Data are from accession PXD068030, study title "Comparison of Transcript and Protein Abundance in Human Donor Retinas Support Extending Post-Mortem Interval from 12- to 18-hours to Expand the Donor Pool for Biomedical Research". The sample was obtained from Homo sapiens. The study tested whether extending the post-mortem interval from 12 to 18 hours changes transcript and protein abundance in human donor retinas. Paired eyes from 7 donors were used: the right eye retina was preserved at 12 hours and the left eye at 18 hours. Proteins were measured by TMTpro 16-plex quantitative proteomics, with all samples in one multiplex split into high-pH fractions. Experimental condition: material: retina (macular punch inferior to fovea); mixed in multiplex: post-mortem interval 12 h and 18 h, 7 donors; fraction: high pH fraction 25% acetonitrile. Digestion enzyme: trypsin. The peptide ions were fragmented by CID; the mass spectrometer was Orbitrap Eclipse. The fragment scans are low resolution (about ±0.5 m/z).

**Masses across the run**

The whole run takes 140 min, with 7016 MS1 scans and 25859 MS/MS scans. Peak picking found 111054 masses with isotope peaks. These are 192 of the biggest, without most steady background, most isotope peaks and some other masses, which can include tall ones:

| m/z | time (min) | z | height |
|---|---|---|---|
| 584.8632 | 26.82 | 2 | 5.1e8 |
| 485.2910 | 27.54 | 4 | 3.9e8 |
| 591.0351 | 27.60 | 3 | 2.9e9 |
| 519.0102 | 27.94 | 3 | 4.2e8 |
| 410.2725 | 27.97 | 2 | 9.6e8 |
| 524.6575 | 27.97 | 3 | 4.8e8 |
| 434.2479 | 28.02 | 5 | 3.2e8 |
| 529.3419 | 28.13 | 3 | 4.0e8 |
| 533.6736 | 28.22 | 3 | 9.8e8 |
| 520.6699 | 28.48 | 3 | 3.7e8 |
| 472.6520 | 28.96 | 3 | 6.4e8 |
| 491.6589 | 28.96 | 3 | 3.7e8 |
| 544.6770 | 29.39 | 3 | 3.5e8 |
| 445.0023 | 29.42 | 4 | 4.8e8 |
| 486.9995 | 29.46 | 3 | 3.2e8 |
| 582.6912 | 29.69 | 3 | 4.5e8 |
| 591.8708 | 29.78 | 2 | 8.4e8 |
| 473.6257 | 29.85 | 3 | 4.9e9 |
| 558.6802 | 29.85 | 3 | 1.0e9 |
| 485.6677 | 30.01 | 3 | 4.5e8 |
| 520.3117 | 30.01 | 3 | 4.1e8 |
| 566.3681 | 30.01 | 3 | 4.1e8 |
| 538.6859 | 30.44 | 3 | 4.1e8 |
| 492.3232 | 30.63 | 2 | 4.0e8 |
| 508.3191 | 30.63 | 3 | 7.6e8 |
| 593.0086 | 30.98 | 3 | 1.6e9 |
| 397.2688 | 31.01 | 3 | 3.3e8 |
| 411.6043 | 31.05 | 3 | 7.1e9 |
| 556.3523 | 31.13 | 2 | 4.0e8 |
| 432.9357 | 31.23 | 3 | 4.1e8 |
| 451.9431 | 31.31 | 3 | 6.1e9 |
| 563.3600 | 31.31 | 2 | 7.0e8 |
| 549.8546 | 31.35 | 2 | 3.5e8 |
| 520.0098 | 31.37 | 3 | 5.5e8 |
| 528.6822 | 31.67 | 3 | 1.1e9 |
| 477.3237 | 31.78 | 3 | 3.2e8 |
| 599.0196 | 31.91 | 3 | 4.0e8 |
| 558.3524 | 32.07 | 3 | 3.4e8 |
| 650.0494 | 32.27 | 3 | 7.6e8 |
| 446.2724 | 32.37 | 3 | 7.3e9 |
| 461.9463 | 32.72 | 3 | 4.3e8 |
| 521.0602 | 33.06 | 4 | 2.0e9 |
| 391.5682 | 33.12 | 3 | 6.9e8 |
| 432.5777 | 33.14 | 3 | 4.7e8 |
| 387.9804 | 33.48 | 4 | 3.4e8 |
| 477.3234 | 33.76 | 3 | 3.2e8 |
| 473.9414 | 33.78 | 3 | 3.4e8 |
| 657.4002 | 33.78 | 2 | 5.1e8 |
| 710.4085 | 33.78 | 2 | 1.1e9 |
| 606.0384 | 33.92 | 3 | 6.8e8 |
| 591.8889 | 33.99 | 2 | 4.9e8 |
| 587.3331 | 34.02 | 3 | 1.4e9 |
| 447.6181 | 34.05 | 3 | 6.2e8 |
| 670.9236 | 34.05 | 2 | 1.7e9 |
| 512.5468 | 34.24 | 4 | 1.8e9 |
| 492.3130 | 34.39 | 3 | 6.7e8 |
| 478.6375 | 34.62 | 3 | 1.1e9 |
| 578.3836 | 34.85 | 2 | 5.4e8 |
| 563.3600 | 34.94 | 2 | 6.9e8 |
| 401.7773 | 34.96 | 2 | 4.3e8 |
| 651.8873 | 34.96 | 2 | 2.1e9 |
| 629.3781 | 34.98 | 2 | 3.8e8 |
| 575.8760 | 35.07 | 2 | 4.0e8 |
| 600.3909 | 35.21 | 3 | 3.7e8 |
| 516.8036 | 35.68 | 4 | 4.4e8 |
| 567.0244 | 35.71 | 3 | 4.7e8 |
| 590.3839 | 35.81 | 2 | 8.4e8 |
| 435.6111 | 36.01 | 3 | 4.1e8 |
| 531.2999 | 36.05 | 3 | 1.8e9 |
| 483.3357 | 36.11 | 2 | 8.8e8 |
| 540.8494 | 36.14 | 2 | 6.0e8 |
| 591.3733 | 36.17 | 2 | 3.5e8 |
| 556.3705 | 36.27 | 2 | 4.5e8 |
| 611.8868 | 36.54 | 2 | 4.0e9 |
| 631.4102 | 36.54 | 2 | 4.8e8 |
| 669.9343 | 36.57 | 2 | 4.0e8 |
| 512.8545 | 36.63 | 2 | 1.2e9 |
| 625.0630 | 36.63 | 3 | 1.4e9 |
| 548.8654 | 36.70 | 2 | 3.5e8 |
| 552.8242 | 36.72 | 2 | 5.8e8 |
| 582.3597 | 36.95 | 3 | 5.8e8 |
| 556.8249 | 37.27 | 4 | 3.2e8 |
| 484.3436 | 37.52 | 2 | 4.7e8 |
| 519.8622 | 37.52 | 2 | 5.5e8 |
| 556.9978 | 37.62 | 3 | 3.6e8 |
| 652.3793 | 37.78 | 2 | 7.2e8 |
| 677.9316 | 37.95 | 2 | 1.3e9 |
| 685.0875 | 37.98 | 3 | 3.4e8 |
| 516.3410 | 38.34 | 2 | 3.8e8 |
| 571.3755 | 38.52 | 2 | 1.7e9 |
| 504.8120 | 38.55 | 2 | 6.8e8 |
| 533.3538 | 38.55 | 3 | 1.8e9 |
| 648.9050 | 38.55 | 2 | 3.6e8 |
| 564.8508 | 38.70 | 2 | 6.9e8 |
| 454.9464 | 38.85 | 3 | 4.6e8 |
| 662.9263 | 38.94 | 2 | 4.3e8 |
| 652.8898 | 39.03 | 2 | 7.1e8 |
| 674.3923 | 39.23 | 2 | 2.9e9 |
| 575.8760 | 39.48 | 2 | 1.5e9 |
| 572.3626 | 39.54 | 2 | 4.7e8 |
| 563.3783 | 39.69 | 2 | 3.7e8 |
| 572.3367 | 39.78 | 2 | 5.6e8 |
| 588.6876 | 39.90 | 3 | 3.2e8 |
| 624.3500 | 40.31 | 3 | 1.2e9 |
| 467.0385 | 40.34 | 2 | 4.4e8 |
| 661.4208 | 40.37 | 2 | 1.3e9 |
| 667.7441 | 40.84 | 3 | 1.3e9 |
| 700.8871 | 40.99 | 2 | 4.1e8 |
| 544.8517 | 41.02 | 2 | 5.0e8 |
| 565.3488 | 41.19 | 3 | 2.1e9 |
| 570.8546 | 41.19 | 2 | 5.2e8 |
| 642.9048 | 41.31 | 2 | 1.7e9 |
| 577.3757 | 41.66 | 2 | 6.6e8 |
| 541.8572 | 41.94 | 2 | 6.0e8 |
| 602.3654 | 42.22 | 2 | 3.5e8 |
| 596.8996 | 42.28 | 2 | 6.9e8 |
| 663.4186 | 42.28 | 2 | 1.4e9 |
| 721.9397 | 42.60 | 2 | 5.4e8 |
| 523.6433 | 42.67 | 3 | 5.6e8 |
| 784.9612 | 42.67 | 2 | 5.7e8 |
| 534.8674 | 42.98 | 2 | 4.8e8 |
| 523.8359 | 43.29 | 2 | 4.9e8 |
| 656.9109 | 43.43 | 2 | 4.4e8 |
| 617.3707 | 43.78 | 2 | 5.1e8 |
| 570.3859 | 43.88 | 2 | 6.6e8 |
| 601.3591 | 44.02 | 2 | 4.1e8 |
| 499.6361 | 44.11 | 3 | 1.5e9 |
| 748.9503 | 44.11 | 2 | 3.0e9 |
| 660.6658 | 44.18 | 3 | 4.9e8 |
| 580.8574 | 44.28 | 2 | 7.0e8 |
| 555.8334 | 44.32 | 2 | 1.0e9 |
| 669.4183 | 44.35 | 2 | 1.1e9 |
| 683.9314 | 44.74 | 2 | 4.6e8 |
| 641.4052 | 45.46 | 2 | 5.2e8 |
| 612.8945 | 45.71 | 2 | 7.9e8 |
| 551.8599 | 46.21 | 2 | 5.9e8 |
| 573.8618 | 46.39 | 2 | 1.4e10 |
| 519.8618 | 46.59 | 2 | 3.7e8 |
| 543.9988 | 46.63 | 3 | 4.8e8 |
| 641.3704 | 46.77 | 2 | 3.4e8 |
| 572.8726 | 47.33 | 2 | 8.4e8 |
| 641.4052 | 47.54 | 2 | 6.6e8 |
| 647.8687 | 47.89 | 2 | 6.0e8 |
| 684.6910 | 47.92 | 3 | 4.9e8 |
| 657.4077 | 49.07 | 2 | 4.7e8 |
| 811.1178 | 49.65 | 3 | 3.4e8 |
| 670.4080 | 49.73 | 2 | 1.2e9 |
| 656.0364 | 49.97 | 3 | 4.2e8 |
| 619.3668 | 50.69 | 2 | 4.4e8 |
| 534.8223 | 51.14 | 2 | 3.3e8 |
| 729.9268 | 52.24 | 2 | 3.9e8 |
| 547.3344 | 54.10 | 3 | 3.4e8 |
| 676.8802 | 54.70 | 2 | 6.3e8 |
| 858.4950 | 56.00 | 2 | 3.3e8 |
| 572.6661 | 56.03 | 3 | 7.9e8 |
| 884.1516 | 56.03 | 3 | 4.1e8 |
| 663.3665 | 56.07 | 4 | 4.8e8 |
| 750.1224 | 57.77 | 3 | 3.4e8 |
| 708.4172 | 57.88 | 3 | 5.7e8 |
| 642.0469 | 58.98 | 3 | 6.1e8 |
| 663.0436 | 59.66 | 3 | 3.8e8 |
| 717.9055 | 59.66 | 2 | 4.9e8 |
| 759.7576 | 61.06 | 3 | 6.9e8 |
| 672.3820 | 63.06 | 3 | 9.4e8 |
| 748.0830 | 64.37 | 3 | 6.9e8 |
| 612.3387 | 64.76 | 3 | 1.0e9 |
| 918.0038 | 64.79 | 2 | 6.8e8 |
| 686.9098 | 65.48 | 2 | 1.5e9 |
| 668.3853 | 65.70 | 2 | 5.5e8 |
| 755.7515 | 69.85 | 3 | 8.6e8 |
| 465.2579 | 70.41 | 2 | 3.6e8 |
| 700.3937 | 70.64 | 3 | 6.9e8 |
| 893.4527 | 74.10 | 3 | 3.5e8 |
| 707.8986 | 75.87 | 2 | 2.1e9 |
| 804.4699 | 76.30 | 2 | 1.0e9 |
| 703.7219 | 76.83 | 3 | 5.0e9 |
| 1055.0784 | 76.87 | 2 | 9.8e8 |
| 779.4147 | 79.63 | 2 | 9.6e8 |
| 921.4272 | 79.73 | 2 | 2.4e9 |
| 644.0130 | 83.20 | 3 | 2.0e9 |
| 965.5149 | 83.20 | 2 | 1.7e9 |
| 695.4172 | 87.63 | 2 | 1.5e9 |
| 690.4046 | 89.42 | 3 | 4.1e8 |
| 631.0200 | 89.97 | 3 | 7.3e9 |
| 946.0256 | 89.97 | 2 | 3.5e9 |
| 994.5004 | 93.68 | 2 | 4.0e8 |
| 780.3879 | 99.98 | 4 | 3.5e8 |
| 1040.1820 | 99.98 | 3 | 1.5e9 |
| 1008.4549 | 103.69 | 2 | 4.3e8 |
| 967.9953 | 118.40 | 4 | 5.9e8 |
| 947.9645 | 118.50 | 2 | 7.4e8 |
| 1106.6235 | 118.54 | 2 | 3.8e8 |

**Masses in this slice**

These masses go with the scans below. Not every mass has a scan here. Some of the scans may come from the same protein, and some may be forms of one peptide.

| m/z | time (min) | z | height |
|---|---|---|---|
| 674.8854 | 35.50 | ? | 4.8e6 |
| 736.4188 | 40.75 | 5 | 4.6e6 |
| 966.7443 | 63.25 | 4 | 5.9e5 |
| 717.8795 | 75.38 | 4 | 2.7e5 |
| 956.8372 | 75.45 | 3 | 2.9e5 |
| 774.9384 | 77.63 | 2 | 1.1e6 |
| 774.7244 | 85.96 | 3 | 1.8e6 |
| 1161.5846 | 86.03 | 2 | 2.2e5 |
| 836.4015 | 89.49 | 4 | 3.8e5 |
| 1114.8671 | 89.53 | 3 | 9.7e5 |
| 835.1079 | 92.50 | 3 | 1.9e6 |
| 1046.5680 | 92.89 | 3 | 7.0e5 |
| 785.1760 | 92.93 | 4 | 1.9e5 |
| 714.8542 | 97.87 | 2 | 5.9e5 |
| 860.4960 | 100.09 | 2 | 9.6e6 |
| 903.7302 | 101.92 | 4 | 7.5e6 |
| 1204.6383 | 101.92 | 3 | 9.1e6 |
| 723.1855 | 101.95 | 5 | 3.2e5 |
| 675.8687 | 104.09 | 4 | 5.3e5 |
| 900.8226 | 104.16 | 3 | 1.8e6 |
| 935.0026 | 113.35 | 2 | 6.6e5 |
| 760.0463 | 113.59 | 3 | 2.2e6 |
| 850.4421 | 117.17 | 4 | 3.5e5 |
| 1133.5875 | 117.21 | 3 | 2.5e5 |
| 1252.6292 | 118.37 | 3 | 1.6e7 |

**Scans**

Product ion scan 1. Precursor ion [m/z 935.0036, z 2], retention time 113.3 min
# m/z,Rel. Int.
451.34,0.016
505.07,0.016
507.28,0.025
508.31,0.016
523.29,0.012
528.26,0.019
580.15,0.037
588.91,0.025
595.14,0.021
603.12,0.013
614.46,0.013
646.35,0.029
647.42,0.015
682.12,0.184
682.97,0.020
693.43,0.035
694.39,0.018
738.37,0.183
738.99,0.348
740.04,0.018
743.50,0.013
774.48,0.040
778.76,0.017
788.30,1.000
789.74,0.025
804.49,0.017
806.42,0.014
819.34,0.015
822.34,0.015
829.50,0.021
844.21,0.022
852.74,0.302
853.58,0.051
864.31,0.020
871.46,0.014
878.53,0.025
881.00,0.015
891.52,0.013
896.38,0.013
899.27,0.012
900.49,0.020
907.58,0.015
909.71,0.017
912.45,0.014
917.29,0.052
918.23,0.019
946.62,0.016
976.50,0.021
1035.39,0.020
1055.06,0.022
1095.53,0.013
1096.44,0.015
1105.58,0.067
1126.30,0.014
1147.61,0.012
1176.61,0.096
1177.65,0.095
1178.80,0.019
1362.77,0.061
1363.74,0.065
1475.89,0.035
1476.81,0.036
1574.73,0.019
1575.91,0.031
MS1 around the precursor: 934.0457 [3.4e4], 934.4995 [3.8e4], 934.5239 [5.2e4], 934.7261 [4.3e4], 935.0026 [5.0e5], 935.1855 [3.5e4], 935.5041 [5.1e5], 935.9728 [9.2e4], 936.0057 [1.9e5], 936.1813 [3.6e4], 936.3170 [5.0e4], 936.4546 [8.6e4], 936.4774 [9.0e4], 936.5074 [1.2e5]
Ion assignments: 507.28: y4; 693.43: y5; 646.35: b3; 774.48: b4; 976.50: b6; 1176.61: b8; 1362.77: b9; 1475.89: b10; 647.42: b3 isotope; 694.39: y5 isotope; 1476.81: b10 isotope
Sequences that fit:
1. (tmtpro)-EVIQSDSLWLVEF (prob. 99%)
Protein: Protein disulfide-isomerase A6 (PDIA6, Q15084)

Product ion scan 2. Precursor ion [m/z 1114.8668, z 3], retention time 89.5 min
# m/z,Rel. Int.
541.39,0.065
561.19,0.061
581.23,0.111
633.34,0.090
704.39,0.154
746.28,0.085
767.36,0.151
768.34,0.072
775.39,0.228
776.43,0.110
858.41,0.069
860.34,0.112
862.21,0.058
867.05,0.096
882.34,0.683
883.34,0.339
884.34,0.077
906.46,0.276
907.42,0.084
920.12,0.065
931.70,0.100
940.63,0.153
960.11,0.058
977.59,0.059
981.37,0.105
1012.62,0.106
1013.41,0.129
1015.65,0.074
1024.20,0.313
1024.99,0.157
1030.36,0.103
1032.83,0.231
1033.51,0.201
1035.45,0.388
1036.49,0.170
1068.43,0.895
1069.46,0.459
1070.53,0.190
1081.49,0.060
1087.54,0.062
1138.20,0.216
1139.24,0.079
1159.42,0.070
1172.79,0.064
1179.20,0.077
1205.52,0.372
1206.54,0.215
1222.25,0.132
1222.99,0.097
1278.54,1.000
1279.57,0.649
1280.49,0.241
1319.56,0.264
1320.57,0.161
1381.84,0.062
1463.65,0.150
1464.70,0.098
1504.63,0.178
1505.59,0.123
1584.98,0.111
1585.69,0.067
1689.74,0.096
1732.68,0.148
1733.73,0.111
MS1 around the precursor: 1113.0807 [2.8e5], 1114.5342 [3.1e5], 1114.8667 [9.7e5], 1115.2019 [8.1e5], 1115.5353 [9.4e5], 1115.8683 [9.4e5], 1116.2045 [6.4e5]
Ion assignments: 581.23: y4; 767.36: y5; 882.34: y6; 981.37: y7; 1068.43: y8; 1278.54: y10; 1463.65: y12; 862.21: y14 2+; 920.12: y15 2+; 1012.62: y17 2+; 633.34: b3; 704.39: b4; 775.39: b5; 906.46: b6; 1035.45: b7; 1205.52: b9; 1319.56: b10; 1504.63: b12; 1732.68: b14; 867.05: b14 2+; 940.63: b15 2+; 1032.83: b17 2+; 1081.49: b18 2+; 1138.20: b19 2+; 1381.84: b23 2+; 1584.98: b26 2+; 960.11: b16-H2O 2+; 1024.20: b17-H2O 2+; 1222.25: b21-H2O 2+; 768.34: y5 isotope; 776.43: b5 isotope; 883.34: y6 isotope; 907.42: b6 isotope; 1036.49: b7 isotope; 1206.54: b9 isotope; 1279.57: y10 isotope; 1320.57: b10 isotope; 1464.70: y12 isotope; 1505.59: b12 isotope; 1733.73: b14 isotope
Sequences that fit:
1. (tmtpro)-EAQAAMEGLNGQDLM(ox)GQPISVDWC(cam)FVR (prob. 99%)
Protein: RNA-binding protein 8A (RBM8A, Q9Y5S9)

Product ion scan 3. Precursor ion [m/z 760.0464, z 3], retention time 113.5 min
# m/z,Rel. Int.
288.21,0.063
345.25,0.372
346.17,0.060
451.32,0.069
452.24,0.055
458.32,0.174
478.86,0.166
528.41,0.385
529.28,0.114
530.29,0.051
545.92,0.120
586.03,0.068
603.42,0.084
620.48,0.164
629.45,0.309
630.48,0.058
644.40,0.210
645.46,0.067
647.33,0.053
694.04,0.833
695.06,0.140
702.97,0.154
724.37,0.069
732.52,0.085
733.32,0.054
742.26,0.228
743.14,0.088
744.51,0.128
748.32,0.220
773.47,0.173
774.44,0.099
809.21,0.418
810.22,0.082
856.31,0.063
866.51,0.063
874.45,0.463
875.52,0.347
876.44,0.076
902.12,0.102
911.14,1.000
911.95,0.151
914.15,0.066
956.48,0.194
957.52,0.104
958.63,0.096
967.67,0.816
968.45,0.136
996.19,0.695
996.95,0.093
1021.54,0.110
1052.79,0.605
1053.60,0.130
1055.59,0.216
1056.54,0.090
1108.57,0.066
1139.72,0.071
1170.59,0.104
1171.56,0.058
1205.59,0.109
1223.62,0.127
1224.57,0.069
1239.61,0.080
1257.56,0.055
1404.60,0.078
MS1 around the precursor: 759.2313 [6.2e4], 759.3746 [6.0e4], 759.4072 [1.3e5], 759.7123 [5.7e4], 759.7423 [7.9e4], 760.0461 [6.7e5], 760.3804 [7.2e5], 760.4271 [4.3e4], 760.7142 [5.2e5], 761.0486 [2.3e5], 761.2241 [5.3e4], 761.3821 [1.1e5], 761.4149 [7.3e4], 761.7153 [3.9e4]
Ion assignments: 288.21: y2; 345.25: y3; 458.32: y4; 644.40: y6; 773.47: y7; 874.45: y8; 1021.54: y9; 1108.57: y10; 1223.62: y11; 914.15: y16 2+; 956.48: b5; 478.86: b5 2+; 1055.59: b6; 528.41: b6 2+; 1170.59: b7; 1257.56: b8; 629.45: b8 2+; 1404.60: b9; 702.97: b9 2+; 911.14: b13 2+; 967.67: b14 2+; 996.19: b15 2+; 1052.79: b16 2+; 545.92: y10-H2O 2+; 1205.59: y11-H2O; 603.42: y11-H2O 2+; 1239.61: b8-H2O; 620.48: b8-H2O 2+; 694.04: b9-H2O 2+; 744.51: b10-H2O 2+; 866.51: b12-H2O 2+; 902.12: b13-H2O 2+; 645.46: y6 isotope; 774.44: y7 isotope; 957.52: b5 isotope; 1056.54: b6 isotope; 1171.56: b7 isotope; 1224.57: y11 isotope
Sequences that fit:
1. (tmtpro)-M(ox)LEDFVDSFTEDALGLR (prob. 99%)
Protein: Soluble lamin-associated protein of 75 kDa (FAM169A, Q9Y6X4)

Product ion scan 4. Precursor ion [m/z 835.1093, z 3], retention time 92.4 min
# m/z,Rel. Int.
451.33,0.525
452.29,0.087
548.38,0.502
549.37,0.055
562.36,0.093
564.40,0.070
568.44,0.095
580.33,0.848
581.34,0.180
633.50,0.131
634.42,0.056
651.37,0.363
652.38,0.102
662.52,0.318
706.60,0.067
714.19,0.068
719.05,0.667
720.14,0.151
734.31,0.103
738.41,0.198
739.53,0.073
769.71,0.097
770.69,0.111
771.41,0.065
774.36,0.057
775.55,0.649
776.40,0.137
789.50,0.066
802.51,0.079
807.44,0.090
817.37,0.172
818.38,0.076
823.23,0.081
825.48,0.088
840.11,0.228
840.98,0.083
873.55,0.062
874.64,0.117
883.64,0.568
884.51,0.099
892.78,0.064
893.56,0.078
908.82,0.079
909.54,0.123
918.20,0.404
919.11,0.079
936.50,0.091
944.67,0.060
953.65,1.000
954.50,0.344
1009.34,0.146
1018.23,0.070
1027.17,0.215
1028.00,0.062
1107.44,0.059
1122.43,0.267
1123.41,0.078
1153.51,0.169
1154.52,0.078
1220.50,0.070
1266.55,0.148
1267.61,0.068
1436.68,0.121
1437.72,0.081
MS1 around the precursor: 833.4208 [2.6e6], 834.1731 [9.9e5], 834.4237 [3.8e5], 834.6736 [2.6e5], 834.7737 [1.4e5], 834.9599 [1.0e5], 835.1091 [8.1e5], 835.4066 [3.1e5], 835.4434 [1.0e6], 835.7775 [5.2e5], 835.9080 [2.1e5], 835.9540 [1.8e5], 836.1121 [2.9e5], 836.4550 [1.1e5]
Ion assignments: 451.33: y1; 580.33: y2; 651.37: y3; 738.41: y4; 825.48: y5; 954.50: y6; 1153.51: b8; 1266.55: b9; 662.52: b10 2+; 1436.68: b11; 719.05: b11 2+; 775.55: b12 2+; 840.11: b13 2+; 883.64: b14 2+; 1027.17: b17 2+; 562.36: y2-H2O; 807.44: y5-H2O; 936.50: y6-H2O; 874.64: b14-H2O 2+; 918.20: b15-H2O 2+; 953.65: b16-H2O 2+; 452.29: y1 isotope; 581.34: y2 isotope; 652.38: y3 isotope; 739.53: y4 isotope; 1154.52: b8 isotope; 1267.61: b9 isotope; 1437.72: b11 isotope
Sequences that fit:
1. (tmtpro)-MEEDGSTVLGLLESSAEK(tmtpro) (prob. 99%)
Protein: Transforming acidic coiled-coil-containing protein 1 (TACC1, O75410)

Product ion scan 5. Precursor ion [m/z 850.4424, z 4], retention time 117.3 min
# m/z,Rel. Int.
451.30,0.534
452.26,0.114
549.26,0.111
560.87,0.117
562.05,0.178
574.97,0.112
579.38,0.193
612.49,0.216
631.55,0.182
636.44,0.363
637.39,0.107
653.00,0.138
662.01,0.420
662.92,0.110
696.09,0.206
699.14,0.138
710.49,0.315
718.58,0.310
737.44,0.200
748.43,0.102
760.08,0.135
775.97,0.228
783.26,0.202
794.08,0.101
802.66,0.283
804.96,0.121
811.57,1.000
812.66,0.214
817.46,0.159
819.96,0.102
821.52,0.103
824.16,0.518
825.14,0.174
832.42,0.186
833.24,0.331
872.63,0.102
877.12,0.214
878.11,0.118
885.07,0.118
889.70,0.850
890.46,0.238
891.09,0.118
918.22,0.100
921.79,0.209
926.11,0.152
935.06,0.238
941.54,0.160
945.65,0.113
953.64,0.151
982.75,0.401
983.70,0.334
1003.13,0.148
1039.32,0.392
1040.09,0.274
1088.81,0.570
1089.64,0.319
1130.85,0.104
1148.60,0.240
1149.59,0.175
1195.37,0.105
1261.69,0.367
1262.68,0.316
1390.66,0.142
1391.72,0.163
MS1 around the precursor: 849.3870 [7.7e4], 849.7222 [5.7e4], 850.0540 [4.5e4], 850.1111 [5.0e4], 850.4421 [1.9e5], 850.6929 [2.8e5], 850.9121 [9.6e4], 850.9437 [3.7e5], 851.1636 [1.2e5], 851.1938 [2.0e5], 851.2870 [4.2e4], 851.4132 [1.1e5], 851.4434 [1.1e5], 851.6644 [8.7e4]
Ion assignments: 451.30: y1; 579.38: y2; 636.44: y3; 737.44: y4; 562.05: y7 2+; 612.49: y8 2+; 662.01: y9 2+; 718.58: y10 2+; 811.57: y12 2+; 877.12: y13 2+; 1148.60: b10; 574.97: b10 2+; 1261.69: b11; 631.55: b11 2+; 1390.66: b12; 696.09: b12 2+; 760.08: b13 2+; 824.16: b14 2+; 889.70: b15 2+; 918.22: b16 2+; 982.75: b17 2+; 1039.32: b18 2+; 1088.81: b19 2+; 452.26: y1 isotope; 637.39: y3 isotope; 1149.59: b10 isotope; 1262.68: b11 isotope
Sequences that fit:
1. (ac)-ATIEEIAHQIIEQQMGEIVTEQQTGQK(tmtpro) (prob. 99%)
Protein: Nuclear receptor subfamily 2 group C member 1 (NR2C1, P13056)

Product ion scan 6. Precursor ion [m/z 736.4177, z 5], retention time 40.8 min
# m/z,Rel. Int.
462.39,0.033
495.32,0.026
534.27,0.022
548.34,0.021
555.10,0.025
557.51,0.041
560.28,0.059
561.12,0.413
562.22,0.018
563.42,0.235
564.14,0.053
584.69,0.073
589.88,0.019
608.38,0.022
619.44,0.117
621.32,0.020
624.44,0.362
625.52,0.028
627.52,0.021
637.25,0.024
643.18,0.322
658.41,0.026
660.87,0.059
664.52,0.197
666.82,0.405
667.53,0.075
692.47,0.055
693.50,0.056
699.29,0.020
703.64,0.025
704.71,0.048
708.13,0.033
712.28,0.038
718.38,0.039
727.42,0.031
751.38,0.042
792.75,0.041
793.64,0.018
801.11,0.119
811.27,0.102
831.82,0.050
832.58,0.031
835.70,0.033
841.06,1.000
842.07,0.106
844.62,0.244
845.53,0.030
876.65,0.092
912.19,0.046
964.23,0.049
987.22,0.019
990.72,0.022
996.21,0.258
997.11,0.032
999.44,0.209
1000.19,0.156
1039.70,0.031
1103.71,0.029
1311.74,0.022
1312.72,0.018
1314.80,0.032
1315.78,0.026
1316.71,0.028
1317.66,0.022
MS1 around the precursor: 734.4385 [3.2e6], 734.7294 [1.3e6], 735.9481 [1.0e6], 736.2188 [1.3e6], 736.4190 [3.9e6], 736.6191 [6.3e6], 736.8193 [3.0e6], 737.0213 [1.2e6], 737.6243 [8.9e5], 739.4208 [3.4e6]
Ion assignments: 692.47: y4; 841.06: y11 2+; 876.65: y12 2+; 912.19: y13 2+; 996.21: y15 2+; 664.52: y15 3+; 1103.71: y17 2+; 811.27: y19 3+; 624.44: b6 2+; 801.11: b9 2+; 844.62: b10 2+; 964.23: b13 2+; 999.44: b14 2+
Sequences that fit:
1. (tmtpro)-DK(tmtpro)APVQPQQSPAAAPGGTDEK(tmtpro)PSGK(tmtpro) (prob. 99%)
Protein: 26S proteasome non-ATPase regulatory subunit 2 (PSMD2, Q13200)

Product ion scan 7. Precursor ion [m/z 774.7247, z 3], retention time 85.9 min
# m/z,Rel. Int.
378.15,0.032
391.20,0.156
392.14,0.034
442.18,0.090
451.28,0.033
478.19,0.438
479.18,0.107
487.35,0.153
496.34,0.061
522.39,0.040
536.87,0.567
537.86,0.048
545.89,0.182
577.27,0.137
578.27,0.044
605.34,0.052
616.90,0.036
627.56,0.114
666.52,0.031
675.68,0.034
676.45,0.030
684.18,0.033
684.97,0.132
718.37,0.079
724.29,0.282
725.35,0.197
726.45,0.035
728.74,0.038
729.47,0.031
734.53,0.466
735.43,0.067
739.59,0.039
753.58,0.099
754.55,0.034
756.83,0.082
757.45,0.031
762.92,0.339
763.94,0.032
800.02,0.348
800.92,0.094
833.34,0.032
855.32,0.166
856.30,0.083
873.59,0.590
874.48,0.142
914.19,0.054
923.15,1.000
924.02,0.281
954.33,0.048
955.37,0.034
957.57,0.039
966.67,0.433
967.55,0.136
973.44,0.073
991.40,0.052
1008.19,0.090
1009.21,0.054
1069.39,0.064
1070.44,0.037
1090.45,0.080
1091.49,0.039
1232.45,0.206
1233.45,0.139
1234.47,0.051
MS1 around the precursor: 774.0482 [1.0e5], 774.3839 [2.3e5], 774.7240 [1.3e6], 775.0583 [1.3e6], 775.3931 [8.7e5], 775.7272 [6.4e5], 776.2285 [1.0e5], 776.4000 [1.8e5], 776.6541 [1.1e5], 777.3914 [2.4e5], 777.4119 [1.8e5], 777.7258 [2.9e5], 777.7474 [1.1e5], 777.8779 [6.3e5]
Ion assignments: 391.20: y3; 478.19: y4; 577.27: y5; 724.29: y6; 855.32: y7; 954.33: y8; 1069.39: y9; 1232.45: y10; 616.90: y10 2+; 605.34: b3; 718.37: b4; 833.34: b5; 991.40: b7; 1090.45: b8; 545.89: b8 2+; 627.56: b9 2+; 684.97: b10 2+; 734.53: b11 2+; 800.02: b12 2+; 873.59: b13 2+; 923.15: b14 2+; 966.67: b15 2+; 973.44: b7-H2O; 957.57: b15-H2O 2+; 1008.19: b16-H2O 2+; 378.15: a1; 392.14: y3 isotope; 479.18: y4 isotope; 578.27: y5 isotope; 856.30: y7 isotope; 955.37: y8 isotope; 1070.44: y9 isotope; 1091.49: b8 isotope; 1233.45: y10 isotope
Sequences that fit:
1. (tmtpro)-TQALDGTVYDVMFVSTDR (prob. 99%)
Protein: Semaphorin-4D (SEMA4D, Q92854)

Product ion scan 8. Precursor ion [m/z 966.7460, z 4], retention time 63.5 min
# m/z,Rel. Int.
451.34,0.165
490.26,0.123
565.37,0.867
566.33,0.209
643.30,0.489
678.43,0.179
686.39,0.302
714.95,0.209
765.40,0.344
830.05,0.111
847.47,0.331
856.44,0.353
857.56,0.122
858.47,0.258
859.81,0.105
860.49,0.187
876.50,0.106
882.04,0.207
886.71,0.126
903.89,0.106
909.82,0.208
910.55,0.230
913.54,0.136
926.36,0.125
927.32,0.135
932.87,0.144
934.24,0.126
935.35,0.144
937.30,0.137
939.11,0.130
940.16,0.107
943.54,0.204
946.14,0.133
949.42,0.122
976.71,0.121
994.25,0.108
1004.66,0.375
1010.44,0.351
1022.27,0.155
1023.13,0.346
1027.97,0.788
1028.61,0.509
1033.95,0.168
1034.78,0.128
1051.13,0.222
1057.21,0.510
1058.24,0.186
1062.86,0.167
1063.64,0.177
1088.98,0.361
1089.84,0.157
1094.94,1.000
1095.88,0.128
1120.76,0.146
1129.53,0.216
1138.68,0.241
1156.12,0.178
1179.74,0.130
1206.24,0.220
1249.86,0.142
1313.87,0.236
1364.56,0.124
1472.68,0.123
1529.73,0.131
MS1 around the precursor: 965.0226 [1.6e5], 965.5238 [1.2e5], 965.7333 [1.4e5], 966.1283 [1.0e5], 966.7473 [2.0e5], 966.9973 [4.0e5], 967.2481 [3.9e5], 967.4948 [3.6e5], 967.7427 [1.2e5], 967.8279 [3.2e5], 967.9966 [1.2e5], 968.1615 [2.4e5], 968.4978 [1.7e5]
Ion assignments: 451.34: y1; 565.37: y2; 678.43: y3; 765.40: y4; 994.25: y13 2+; 1028.61: y23 3+; 1057.21: y24 3+; 1206.24: b16 2+; 1249.86: b17 2+; 1313.87: b18 2+; 1364.56: b19 2+; 1120.76: y8-NH3; 566.33: y2 isotope
Sequences that fit:
1. (tmtpro)-FQDSEFSSSQGEDEK(tmtpro)TSQTSLTASINK(tmtpro) (prob. 99%)
Protein: Soluble lamin-associated protein of 75 kDa (FAM169A, Q9Y6X4)

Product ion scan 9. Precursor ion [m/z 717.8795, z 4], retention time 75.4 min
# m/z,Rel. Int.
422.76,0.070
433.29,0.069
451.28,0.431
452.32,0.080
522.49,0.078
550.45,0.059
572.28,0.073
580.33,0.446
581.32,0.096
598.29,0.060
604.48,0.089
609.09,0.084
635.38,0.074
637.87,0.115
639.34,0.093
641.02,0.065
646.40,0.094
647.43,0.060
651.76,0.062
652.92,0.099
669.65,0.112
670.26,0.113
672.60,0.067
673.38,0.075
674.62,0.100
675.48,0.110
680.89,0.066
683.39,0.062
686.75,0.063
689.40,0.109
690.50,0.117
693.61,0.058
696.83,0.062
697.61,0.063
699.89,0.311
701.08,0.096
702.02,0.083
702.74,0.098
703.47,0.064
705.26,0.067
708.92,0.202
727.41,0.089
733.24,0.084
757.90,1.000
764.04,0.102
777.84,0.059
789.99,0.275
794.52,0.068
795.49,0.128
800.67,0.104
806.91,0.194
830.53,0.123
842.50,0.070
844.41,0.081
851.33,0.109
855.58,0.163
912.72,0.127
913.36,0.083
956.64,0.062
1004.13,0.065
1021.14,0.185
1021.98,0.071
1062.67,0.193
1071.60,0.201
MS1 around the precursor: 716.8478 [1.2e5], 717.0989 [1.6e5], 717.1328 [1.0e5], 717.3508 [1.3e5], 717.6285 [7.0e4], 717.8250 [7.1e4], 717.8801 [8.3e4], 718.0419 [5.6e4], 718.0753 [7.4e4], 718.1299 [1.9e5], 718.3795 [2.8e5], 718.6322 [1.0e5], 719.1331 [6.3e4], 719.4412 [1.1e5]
Ion assignments: 451.28: y1; 727.41: y3; 851.33: y12 2+; 844.41: b5; 422.76: b5 2+; 641.02: b9 2+; 669.65: b10 2+; 789.99: b12 2+; 855.58: b13 2+; 956.64: b15 2+; 1021.14: b16 2+; 1071.60: b17 2+; 433.29: y1-H2O; 580.33: y2 or a3; 1062.67: y16 2+ or b17-H2O 2+; 452.32: y1 isotope
Sequences that fit:
1. (tmtpro)-TTTHVPPELGQIMDSETFEK(tmtpro) (prob. 99%)
Protein: CAAX prenyl protease 1 homolog (ZMPSTE24, O75844)

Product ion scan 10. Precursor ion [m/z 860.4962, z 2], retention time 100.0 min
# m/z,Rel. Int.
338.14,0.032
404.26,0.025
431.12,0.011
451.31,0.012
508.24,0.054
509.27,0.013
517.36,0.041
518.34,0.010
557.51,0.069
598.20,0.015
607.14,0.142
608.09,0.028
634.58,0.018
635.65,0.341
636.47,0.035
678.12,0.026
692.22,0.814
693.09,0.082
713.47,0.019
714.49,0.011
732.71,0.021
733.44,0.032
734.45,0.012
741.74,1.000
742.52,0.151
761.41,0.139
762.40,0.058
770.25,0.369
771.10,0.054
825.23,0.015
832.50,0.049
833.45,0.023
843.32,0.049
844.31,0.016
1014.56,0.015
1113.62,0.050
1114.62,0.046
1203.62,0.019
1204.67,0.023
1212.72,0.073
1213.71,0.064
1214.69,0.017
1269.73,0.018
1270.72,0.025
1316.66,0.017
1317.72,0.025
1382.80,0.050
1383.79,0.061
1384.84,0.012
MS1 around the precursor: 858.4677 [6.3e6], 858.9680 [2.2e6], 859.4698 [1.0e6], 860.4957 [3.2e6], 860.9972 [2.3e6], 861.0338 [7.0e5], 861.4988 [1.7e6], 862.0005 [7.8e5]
Ion assignments: 338.14: y3; 451.31: y4; 508.24: y5; 607.14: y6; 404.26: b1; 517.36: b2; 713.47: b4; 1014.56: b7; 1113.62: b8; 1212.72: b9; 1269.73: b10; 1382.80: b11; 509.27: y5 isotope; 518.34: b2 isotope; 608.09: y6 isotope; 714.49: b4 isotope; 1213.71: b9 isotope
Sequences that fit:
1. (tmtpro)-VLPVGDEVVGIVGY (prob. 99%)
Protein: 5'-nucleotidase (NT5E, P21589)

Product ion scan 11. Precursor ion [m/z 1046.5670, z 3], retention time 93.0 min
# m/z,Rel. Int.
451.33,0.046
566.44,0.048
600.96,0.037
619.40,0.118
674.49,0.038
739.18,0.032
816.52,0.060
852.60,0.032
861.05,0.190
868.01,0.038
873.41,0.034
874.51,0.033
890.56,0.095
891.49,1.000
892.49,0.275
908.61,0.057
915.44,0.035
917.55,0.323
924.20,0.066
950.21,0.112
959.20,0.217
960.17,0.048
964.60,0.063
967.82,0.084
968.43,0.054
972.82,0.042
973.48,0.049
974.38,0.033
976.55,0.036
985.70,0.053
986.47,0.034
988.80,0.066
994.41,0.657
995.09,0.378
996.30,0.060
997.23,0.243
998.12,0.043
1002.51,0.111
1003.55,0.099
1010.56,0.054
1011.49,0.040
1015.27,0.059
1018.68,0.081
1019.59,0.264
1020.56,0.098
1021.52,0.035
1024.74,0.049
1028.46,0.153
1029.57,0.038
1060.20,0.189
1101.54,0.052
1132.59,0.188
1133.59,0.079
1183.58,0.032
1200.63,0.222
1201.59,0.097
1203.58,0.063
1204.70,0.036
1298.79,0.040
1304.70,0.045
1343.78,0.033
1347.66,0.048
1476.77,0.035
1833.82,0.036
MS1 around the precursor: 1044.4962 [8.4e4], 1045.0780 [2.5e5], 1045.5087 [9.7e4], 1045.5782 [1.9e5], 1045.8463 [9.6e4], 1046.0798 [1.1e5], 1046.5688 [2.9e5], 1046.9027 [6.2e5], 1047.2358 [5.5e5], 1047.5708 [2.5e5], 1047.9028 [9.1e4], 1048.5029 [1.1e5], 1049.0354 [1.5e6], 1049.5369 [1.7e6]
Ion assignments: 451.33: y1; 566.44: y2; 891.49: y5; 1019.59: y6; 1304.70: y9; 619.40: b3; 1101.54: b8; 1200.63: b9; 1347.66: b10; 1476.77: b11; 861.05: b13 2+; 1833.82: b14; 917.55: b14 2+; 967.82: b15 2+; 1060.20: b17 2+; 873.41: y5-H2O; 1002.51: y6-NH3; 908.61: b14-H2O 2+; 959.20: b15-H2O 2+; 994.41: b16-H2O 2+; 1132.59: y7 or y17 2+; 892.49: y5 isotope; 1020.56: y6 isotope; 1201.59: b9 isotope
Sequences that fit:
1. (tmtpro)-LSNPGTNLVFEDEITALQPEVDK(tmtpro) (prob. 99%)
Protein: 5'-nucleotidase (NT5E, P21589)

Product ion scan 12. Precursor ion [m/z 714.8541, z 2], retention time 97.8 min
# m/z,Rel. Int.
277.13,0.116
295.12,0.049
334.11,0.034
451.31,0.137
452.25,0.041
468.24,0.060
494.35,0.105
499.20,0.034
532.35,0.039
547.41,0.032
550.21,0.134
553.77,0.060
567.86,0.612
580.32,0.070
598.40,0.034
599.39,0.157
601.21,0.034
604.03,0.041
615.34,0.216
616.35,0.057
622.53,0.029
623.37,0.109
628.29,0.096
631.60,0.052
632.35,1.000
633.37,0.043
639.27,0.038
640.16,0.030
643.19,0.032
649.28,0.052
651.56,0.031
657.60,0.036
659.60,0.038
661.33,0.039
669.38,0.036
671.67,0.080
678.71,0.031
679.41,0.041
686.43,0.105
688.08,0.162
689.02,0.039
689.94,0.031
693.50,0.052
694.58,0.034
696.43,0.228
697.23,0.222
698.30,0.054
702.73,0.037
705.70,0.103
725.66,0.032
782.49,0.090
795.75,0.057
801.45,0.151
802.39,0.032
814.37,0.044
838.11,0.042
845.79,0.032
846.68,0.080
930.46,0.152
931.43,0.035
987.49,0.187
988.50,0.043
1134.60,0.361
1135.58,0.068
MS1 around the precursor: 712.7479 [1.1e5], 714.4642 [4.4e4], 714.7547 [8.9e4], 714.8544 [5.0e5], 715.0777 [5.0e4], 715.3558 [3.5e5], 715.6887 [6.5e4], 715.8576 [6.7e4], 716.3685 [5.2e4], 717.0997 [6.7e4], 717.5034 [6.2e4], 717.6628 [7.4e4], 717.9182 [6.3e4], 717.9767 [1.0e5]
Ion assignments: 295.12: y2; 499.20: y4; 628.29: y5; 814.37: y7; 468.24: b1; 615.34: b2; 801.45: b4; 930.46: b5; 987.49: b6; 1134.60: b7; 277.13: y2-H2O; 696.43: b3-H2O; 686.43: a3; 705.70: parent-H2O 2+; 616.35: b2 isotope; 802.39: b4 isotope; 931.43: b5 isotope; 988.50: b6 isotope; 1135.58: b7 isotope
Sequences that fit:
1. (tmtpro)-YFVSEGFEF (prob. 99%)
Protein: Aspartate aminotransferase, cytoplasmic (GOT1, P17174)

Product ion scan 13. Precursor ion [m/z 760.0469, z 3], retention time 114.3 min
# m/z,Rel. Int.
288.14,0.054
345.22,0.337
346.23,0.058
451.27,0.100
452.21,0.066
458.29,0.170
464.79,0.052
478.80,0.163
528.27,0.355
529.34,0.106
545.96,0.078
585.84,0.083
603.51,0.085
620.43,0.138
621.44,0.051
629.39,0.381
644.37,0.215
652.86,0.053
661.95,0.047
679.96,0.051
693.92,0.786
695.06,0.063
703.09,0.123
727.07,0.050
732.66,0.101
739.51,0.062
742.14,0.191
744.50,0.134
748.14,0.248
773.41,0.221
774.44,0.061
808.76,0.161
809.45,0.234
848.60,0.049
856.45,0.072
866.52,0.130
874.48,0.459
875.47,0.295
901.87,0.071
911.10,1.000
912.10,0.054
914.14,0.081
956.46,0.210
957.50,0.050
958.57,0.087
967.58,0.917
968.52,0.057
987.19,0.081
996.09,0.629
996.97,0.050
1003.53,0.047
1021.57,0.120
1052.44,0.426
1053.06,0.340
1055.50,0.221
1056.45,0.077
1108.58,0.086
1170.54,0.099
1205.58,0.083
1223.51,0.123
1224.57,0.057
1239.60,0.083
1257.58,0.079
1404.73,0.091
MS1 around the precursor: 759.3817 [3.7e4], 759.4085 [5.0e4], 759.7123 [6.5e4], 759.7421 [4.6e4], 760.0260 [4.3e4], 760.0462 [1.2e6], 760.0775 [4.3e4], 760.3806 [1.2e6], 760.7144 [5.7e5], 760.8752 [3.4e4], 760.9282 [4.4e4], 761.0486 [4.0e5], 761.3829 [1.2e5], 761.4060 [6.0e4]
The same precursor as scan 3. Recurring here: scan 3's y4, y6, y7, y8, y9, y10, y11 and y16 2+.
Ion assignments: 288.14: y2; 345.22: y3; 458.29: y4; 529.34: y5; 644.37: y6; 773.41: y7; 874.48: y8; 1021.57: y9; 1108.58: y10; 1223.51: y11; 661.95: y12 2+; 914.14: y16 2+; 809.45: b4; 956.46: b5; 478.80: b5 2+; 1055.50: b6; 528.27: b6 2+; 1170.54: b7; 585.84: b7 2+; 1257.58: b8; 629.39: b8 2+; 1404.73: b9; 703.09: b9 2+; 911.10: b13 2+; 967.58: b14 2+; 996.09: b15 2+; 1052.44: b16 2+; 856.45: y8-H2O; 1003.53: y9-H2O; 545.96: y10-H2O 2+; 1205.58: y11-H2O; 603.51: y11-H2O 2+; 652.86: y12-H2O 2+; 1239.60: b8-H2O; 620.43: b8-H2O 2+; 693.92: b9-H2O 2+; 744.50: b10-H2O 2+; 866.52: b12-H2O 2+; 901.87: b13-H2O 2+; 958.57: b14-H2O 2+; 987.19: b15-H2O 2+; 774.44: y7 isotope; 957.50: b5 isotope; 1056.45: b6 isotope; 1224.57: y11 isotope
Sequences that fit:
1. (tmtpro)-M(ox)LEDFVDSFTEDALGLR (prob. 99%)
Protein: Soluble lamin-associated protein of 75 kDa (FAM169A, Q9Y6X4)

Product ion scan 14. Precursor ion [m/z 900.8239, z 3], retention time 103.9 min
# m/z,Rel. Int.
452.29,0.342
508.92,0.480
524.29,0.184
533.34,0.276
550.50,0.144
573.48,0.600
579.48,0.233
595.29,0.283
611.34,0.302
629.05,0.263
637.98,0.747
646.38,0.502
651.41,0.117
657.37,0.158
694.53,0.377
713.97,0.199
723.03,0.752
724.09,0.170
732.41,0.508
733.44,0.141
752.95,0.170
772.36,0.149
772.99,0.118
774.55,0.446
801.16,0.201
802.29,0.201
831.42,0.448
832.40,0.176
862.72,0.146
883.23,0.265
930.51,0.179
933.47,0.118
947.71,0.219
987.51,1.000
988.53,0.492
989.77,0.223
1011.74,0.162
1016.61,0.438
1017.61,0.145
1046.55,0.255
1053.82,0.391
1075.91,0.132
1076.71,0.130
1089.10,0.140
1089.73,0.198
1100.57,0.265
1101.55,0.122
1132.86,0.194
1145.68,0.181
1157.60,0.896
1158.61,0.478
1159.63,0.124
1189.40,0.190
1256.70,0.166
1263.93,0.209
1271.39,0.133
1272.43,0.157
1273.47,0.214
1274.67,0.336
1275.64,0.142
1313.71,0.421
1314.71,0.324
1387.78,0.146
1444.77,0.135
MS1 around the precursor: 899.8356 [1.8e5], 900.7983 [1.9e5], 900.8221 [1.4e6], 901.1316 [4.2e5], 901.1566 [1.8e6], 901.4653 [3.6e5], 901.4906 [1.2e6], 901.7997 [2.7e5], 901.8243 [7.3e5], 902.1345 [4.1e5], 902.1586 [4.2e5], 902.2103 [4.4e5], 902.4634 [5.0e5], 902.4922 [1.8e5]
Ion assignments: 524.29: y4; 595.29: y5; 732.41: y6; 831.42: y7; 930.51: y8; 987.51: y9; 1100.57: y10; 1157.60: y11; 579.48: y11 2+; 1256.70: y12; 629.05: y12 2+; 1313.71: y13; 657.37: y13 2+; 713.97: y14 2+; 533.34: b2; 646.38: b3; 774.55: b4; 1016.61: b6; 1145.68: b7; 573.48: b7 2+; 1274.67: b8; 1387.78: b9; 1444.77: b10; 772.36: b11 2+; 801.16: b12 2+; 1053.82: b17 2+; 1089.10: b18 2+; 1263.93: b21 2+; 733.44: y6 isotope; 832.40: y7 isotope; 988.53: y9 isotope; 1017.61: b6 isotope; 1101.55: y10 isotope; 1158.61: y11 isotope; 1275.64: b8 isotope; 1314.71: y13 isotope
Sequences that fit:
1. (tmtpro)-EVIQELEELGVGIGVVHAGYER (prob. 99%)
Protein: DnaJ homolog subfamily C member 16 (DNAJC16, Q9Y2G8)

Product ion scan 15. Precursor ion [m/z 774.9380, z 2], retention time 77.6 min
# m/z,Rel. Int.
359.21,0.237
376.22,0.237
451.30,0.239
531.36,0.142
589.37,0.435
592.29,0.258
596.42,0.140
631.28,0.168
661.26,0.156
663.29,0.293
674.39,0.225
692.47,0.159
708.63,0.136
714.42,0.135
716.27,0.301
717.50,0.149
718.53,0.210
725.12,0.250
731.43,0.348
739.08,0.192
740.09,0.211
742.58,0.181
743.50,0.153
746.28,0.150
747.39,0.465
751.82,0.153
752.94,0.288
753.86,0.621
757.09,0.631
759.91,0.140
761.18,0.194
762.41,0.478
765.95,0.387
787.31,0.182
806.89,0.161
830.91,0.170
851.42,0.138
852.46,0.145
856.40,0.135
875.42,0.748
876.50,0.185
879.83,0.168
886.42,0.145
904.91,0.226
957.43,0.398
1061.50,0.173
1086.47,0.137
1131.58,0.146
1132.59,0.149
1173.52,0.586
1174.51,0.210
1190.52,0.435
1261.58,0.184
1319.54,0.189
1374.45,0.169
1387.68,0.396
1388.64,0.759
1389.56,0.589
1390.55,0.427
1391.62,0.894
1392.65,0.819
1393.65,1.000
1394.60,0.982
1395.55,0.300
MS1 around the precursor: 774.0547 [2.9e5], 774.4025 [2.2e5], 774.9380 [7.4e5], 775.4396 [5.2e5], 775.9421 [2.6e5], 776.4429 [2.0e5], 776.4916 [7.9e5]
Ion assignments: 359.21: y3; 674.39: y5; 787.31: y6; 886.42: y7; 957.43: y8; 1086.47: y9; 1173.52: y10; 376.22: b1; 592.29: b3; 663.29: b4; 762.41: b5; 875.42: b6; 1061.50: b7; 1190.52: b8; 1261.58: b9; 765.95: parent-H2O 2+; 876.50: b6 isotope; 1174.51: y10 isotope
Sequences that fit:
1. (tmtpro)-ASEAVLWEALR (prob. 99%)
Protein: Melanoma-associated antigen D1 (MAGED1, Q9Y5V3) (or a close relative)

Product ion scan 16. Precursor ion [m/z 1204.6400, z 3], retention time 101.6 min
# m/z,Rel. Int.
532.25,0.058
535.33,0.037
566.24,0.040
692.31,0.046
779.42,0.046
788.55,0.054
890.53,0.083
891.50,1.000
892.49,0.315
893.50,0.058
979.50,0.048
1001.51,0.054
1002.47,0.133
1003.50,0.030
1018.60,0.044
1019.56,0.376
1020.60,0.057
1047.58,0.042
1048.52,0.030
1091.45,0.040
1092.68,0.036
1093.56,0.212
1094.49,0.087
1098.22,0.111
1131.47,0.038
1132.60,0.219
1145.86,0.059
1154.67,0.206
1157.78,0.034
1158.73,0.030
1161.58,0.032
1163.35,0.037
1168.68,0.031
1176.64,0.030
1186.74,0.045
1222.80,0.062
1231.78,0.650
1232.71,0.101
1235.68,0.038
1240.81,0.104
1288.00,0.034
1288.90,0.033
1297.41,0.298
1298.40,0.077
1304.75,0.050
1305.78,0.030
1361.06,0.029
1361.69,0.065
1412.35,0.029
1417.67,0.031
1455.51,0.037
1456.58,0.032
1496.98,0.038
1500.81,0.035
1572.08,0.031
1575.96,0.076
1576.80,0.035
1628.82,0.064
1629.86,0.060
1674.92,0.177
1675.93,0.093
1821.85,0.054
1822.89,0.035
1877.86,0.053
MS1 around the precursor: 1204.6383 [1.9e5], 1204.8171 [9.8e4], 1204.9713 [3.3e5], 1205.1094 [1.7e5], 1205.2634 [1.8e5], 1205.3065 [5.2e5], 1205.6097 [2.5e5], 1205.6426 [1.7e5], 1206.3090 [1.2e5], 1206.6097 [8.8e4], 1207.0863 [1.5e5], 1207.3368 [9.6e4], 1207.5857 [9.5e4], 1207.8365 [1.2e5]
Relative to scan 11, the neutral mass is about 474.22 Da heavier. The peaks in common include scan 11's y2, y5, y6 and y9. Shifted by that mass, divided by the ion's charge: scan 11's b3 to 1093.56 (b7 here), b8 to 1575.96 (b12 here), b9 to 1674.92 (b13 here), b10 to 1821.85 (b14 here), b13 2+ to 1098.22 (b17 2+ here).
Ion assignments: 566.24: y2; 891.50: y5; 1019.56: y6; 1132.60: y7; 1304.75: y9; 535.33: b2; 779.42: b4; 979.50: b6; 1093.56: b7; 1575.96: b12; 1674.92: b13; 1821.85: b14; 1098.22: b17 2+; 1154.67: b18 2+; 1240.81: b20 2+; 1297.41: b21 2+; 1001.51: y6-H2O; 1002.47: y6-NH3; 1186.74: y8-NH3; 1231.78: b20-H2O 2+; 1003.50: y6-NH3 isotope; 1020.60: y6 isotope; 1094.49: b7 isotope; 1305.78: y9 isotope; 1576.80: b12 isotope; 1675.93: b13 isotope; 1822.89: b14 isotope
Sequences that fit:
1. (tmtpro)-ETPFLSNPGTNLVFEDEITALQPEVDK(tmtpro) (prob. 99%)
Protein: 5'-nucleotidase (NT5E, P21589)

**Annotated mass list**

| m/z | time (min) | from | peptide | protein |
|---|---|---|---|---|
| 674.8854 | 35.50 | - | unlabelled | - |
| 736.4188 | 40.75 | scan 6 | (tmtpro)-DK(tmtpro)APVQPQQSPAAAPGGTDEK(tmtpro)PSGK(tmtpro) | PSMD2 |
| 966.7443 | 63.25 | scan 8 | (tmtpro)-FQDSEFSSSQGEDEK(tmtpro)TSQTSLTASINK(tmtpro) | FAM169A |
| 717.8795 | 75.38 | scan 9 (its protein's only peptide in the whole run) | (tmtpro)-TTTHVPPELGQIMDSETFEK(tmtpro) | ZMPSTE24 (rests on one peptide) |
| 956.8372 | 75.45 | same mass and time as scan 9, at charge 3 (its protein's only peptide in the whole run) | (tmtpro)-TTTHVPPELGQIMDSETFEK(tmtpro) | ZMPSTE24 (rests on one peptide) |
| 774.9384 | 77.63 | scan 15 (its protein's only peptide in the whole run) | (tmtpro)-ASEAVLWEALR | MAGED1 (or a close relative) (rests on one peptide) |
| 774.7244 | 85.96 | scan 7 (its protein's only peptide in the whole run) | (tmtpro)-TQALDGTVYDVMFVSTDR | SEMA4D (rests on one peptide) |
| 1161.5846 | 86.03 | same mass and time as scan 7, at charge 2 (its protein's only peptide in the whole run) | (tmtpro)-TQALDGTVYDVMFVSTDR | SEMA4D (rests on one peptide) |
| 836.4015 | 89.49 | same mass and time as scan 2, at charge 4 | (tmtpro)-EAQAAMEGLNGQDLM(ox)GQPISVDWC(cam)FVR | RBM8A |
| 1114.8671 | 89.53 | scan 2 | (tmtpro)-EAQAAMEGLNGQDLM(ox)GQPISVDWC(cam)FVR | RBM8A |
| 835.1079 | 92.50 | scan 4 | (tmtpro)-MEEDGSTVLGLLESSAEK(tmtpro) | TACC1 |
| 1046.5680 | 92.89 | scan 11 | (tmtpro)-LSNPGTNLVFEDEITALQPEVDK(tmtpro) | NT5E |
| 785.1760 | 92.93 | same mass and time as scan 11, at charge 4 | (tmtpro)-LSNPGTNLVFEDEITALQPEVDK(tmtpro) | NT5E |
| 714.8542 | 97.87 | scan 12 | (tmtpro)-YFVSEGFEF | GOT1 |
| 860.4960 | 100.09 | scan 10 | (tmtpro)-VLPVGDEVVGIVGY | NT5E |
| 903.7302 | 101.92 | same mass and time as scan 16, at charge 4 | (tmtpro)-ETPFLSNPGTNLVFEDEITALQPEVDK(tmtpro) | NT5E |
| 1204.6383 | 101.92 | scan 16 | (tmtpro)-ETPFLSNPGTNLVFEDEITALQPEVDK(tmtpro) | NT5E |
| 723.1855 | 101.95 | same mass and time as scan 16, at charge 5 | (tmtpro)-ETPFLSNPGTNLVFEDEITALQPEVDK(tmtpro) | NT5E |
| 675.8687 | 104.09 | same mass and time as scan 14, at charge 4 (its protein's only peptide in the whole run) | (tmtpro)-EVIQELEELGVGIGVVHAGYER | DNAJC16 (rests on one peptide) |
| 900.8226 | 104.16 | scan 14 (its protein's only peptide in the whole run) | (tmtpro)-EVIQELEELGVGIGVVHAGYER | DNAJC16 (rests on one peptide) |
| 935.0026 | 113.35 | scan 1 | (tmtpro)-EVIQSDSLWLVEF | PDIA6 |
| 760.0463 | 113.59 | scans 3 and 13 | (tmtpro)-M(ox)LEDFVDSFTEDALGLR | FAM169A |
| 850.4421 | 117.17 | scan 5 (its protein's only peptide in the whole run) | (ac)-ATIEEIAHQIIEQQMGEIVTEQQTGQK(tmtpro) | NR2C1 (rests on one peptide) |
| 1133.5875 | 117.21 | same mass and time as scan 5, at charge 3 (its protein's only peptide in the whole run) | (ac)-ATIEEIAHQIIEQQMGEIVTEQQTGQK(tmtpro) | NR2C1 (rests on one peptide) |
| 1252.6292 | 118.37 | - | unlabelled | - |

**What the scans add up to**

- Scans 3, 8 and 13: 2 peptides of Soluble lamin-associated protein of 75 kDa (FAM169A, Q9Y6X4). These scans cover residues 198-214 and 342-368 of its 670 residues.
- Scans 10, 11 and 16: 3 peptides of 5'-nucleotidase (NT5E, P21589). These scans cover residues 163-176 and 180-206 of its 574 residues.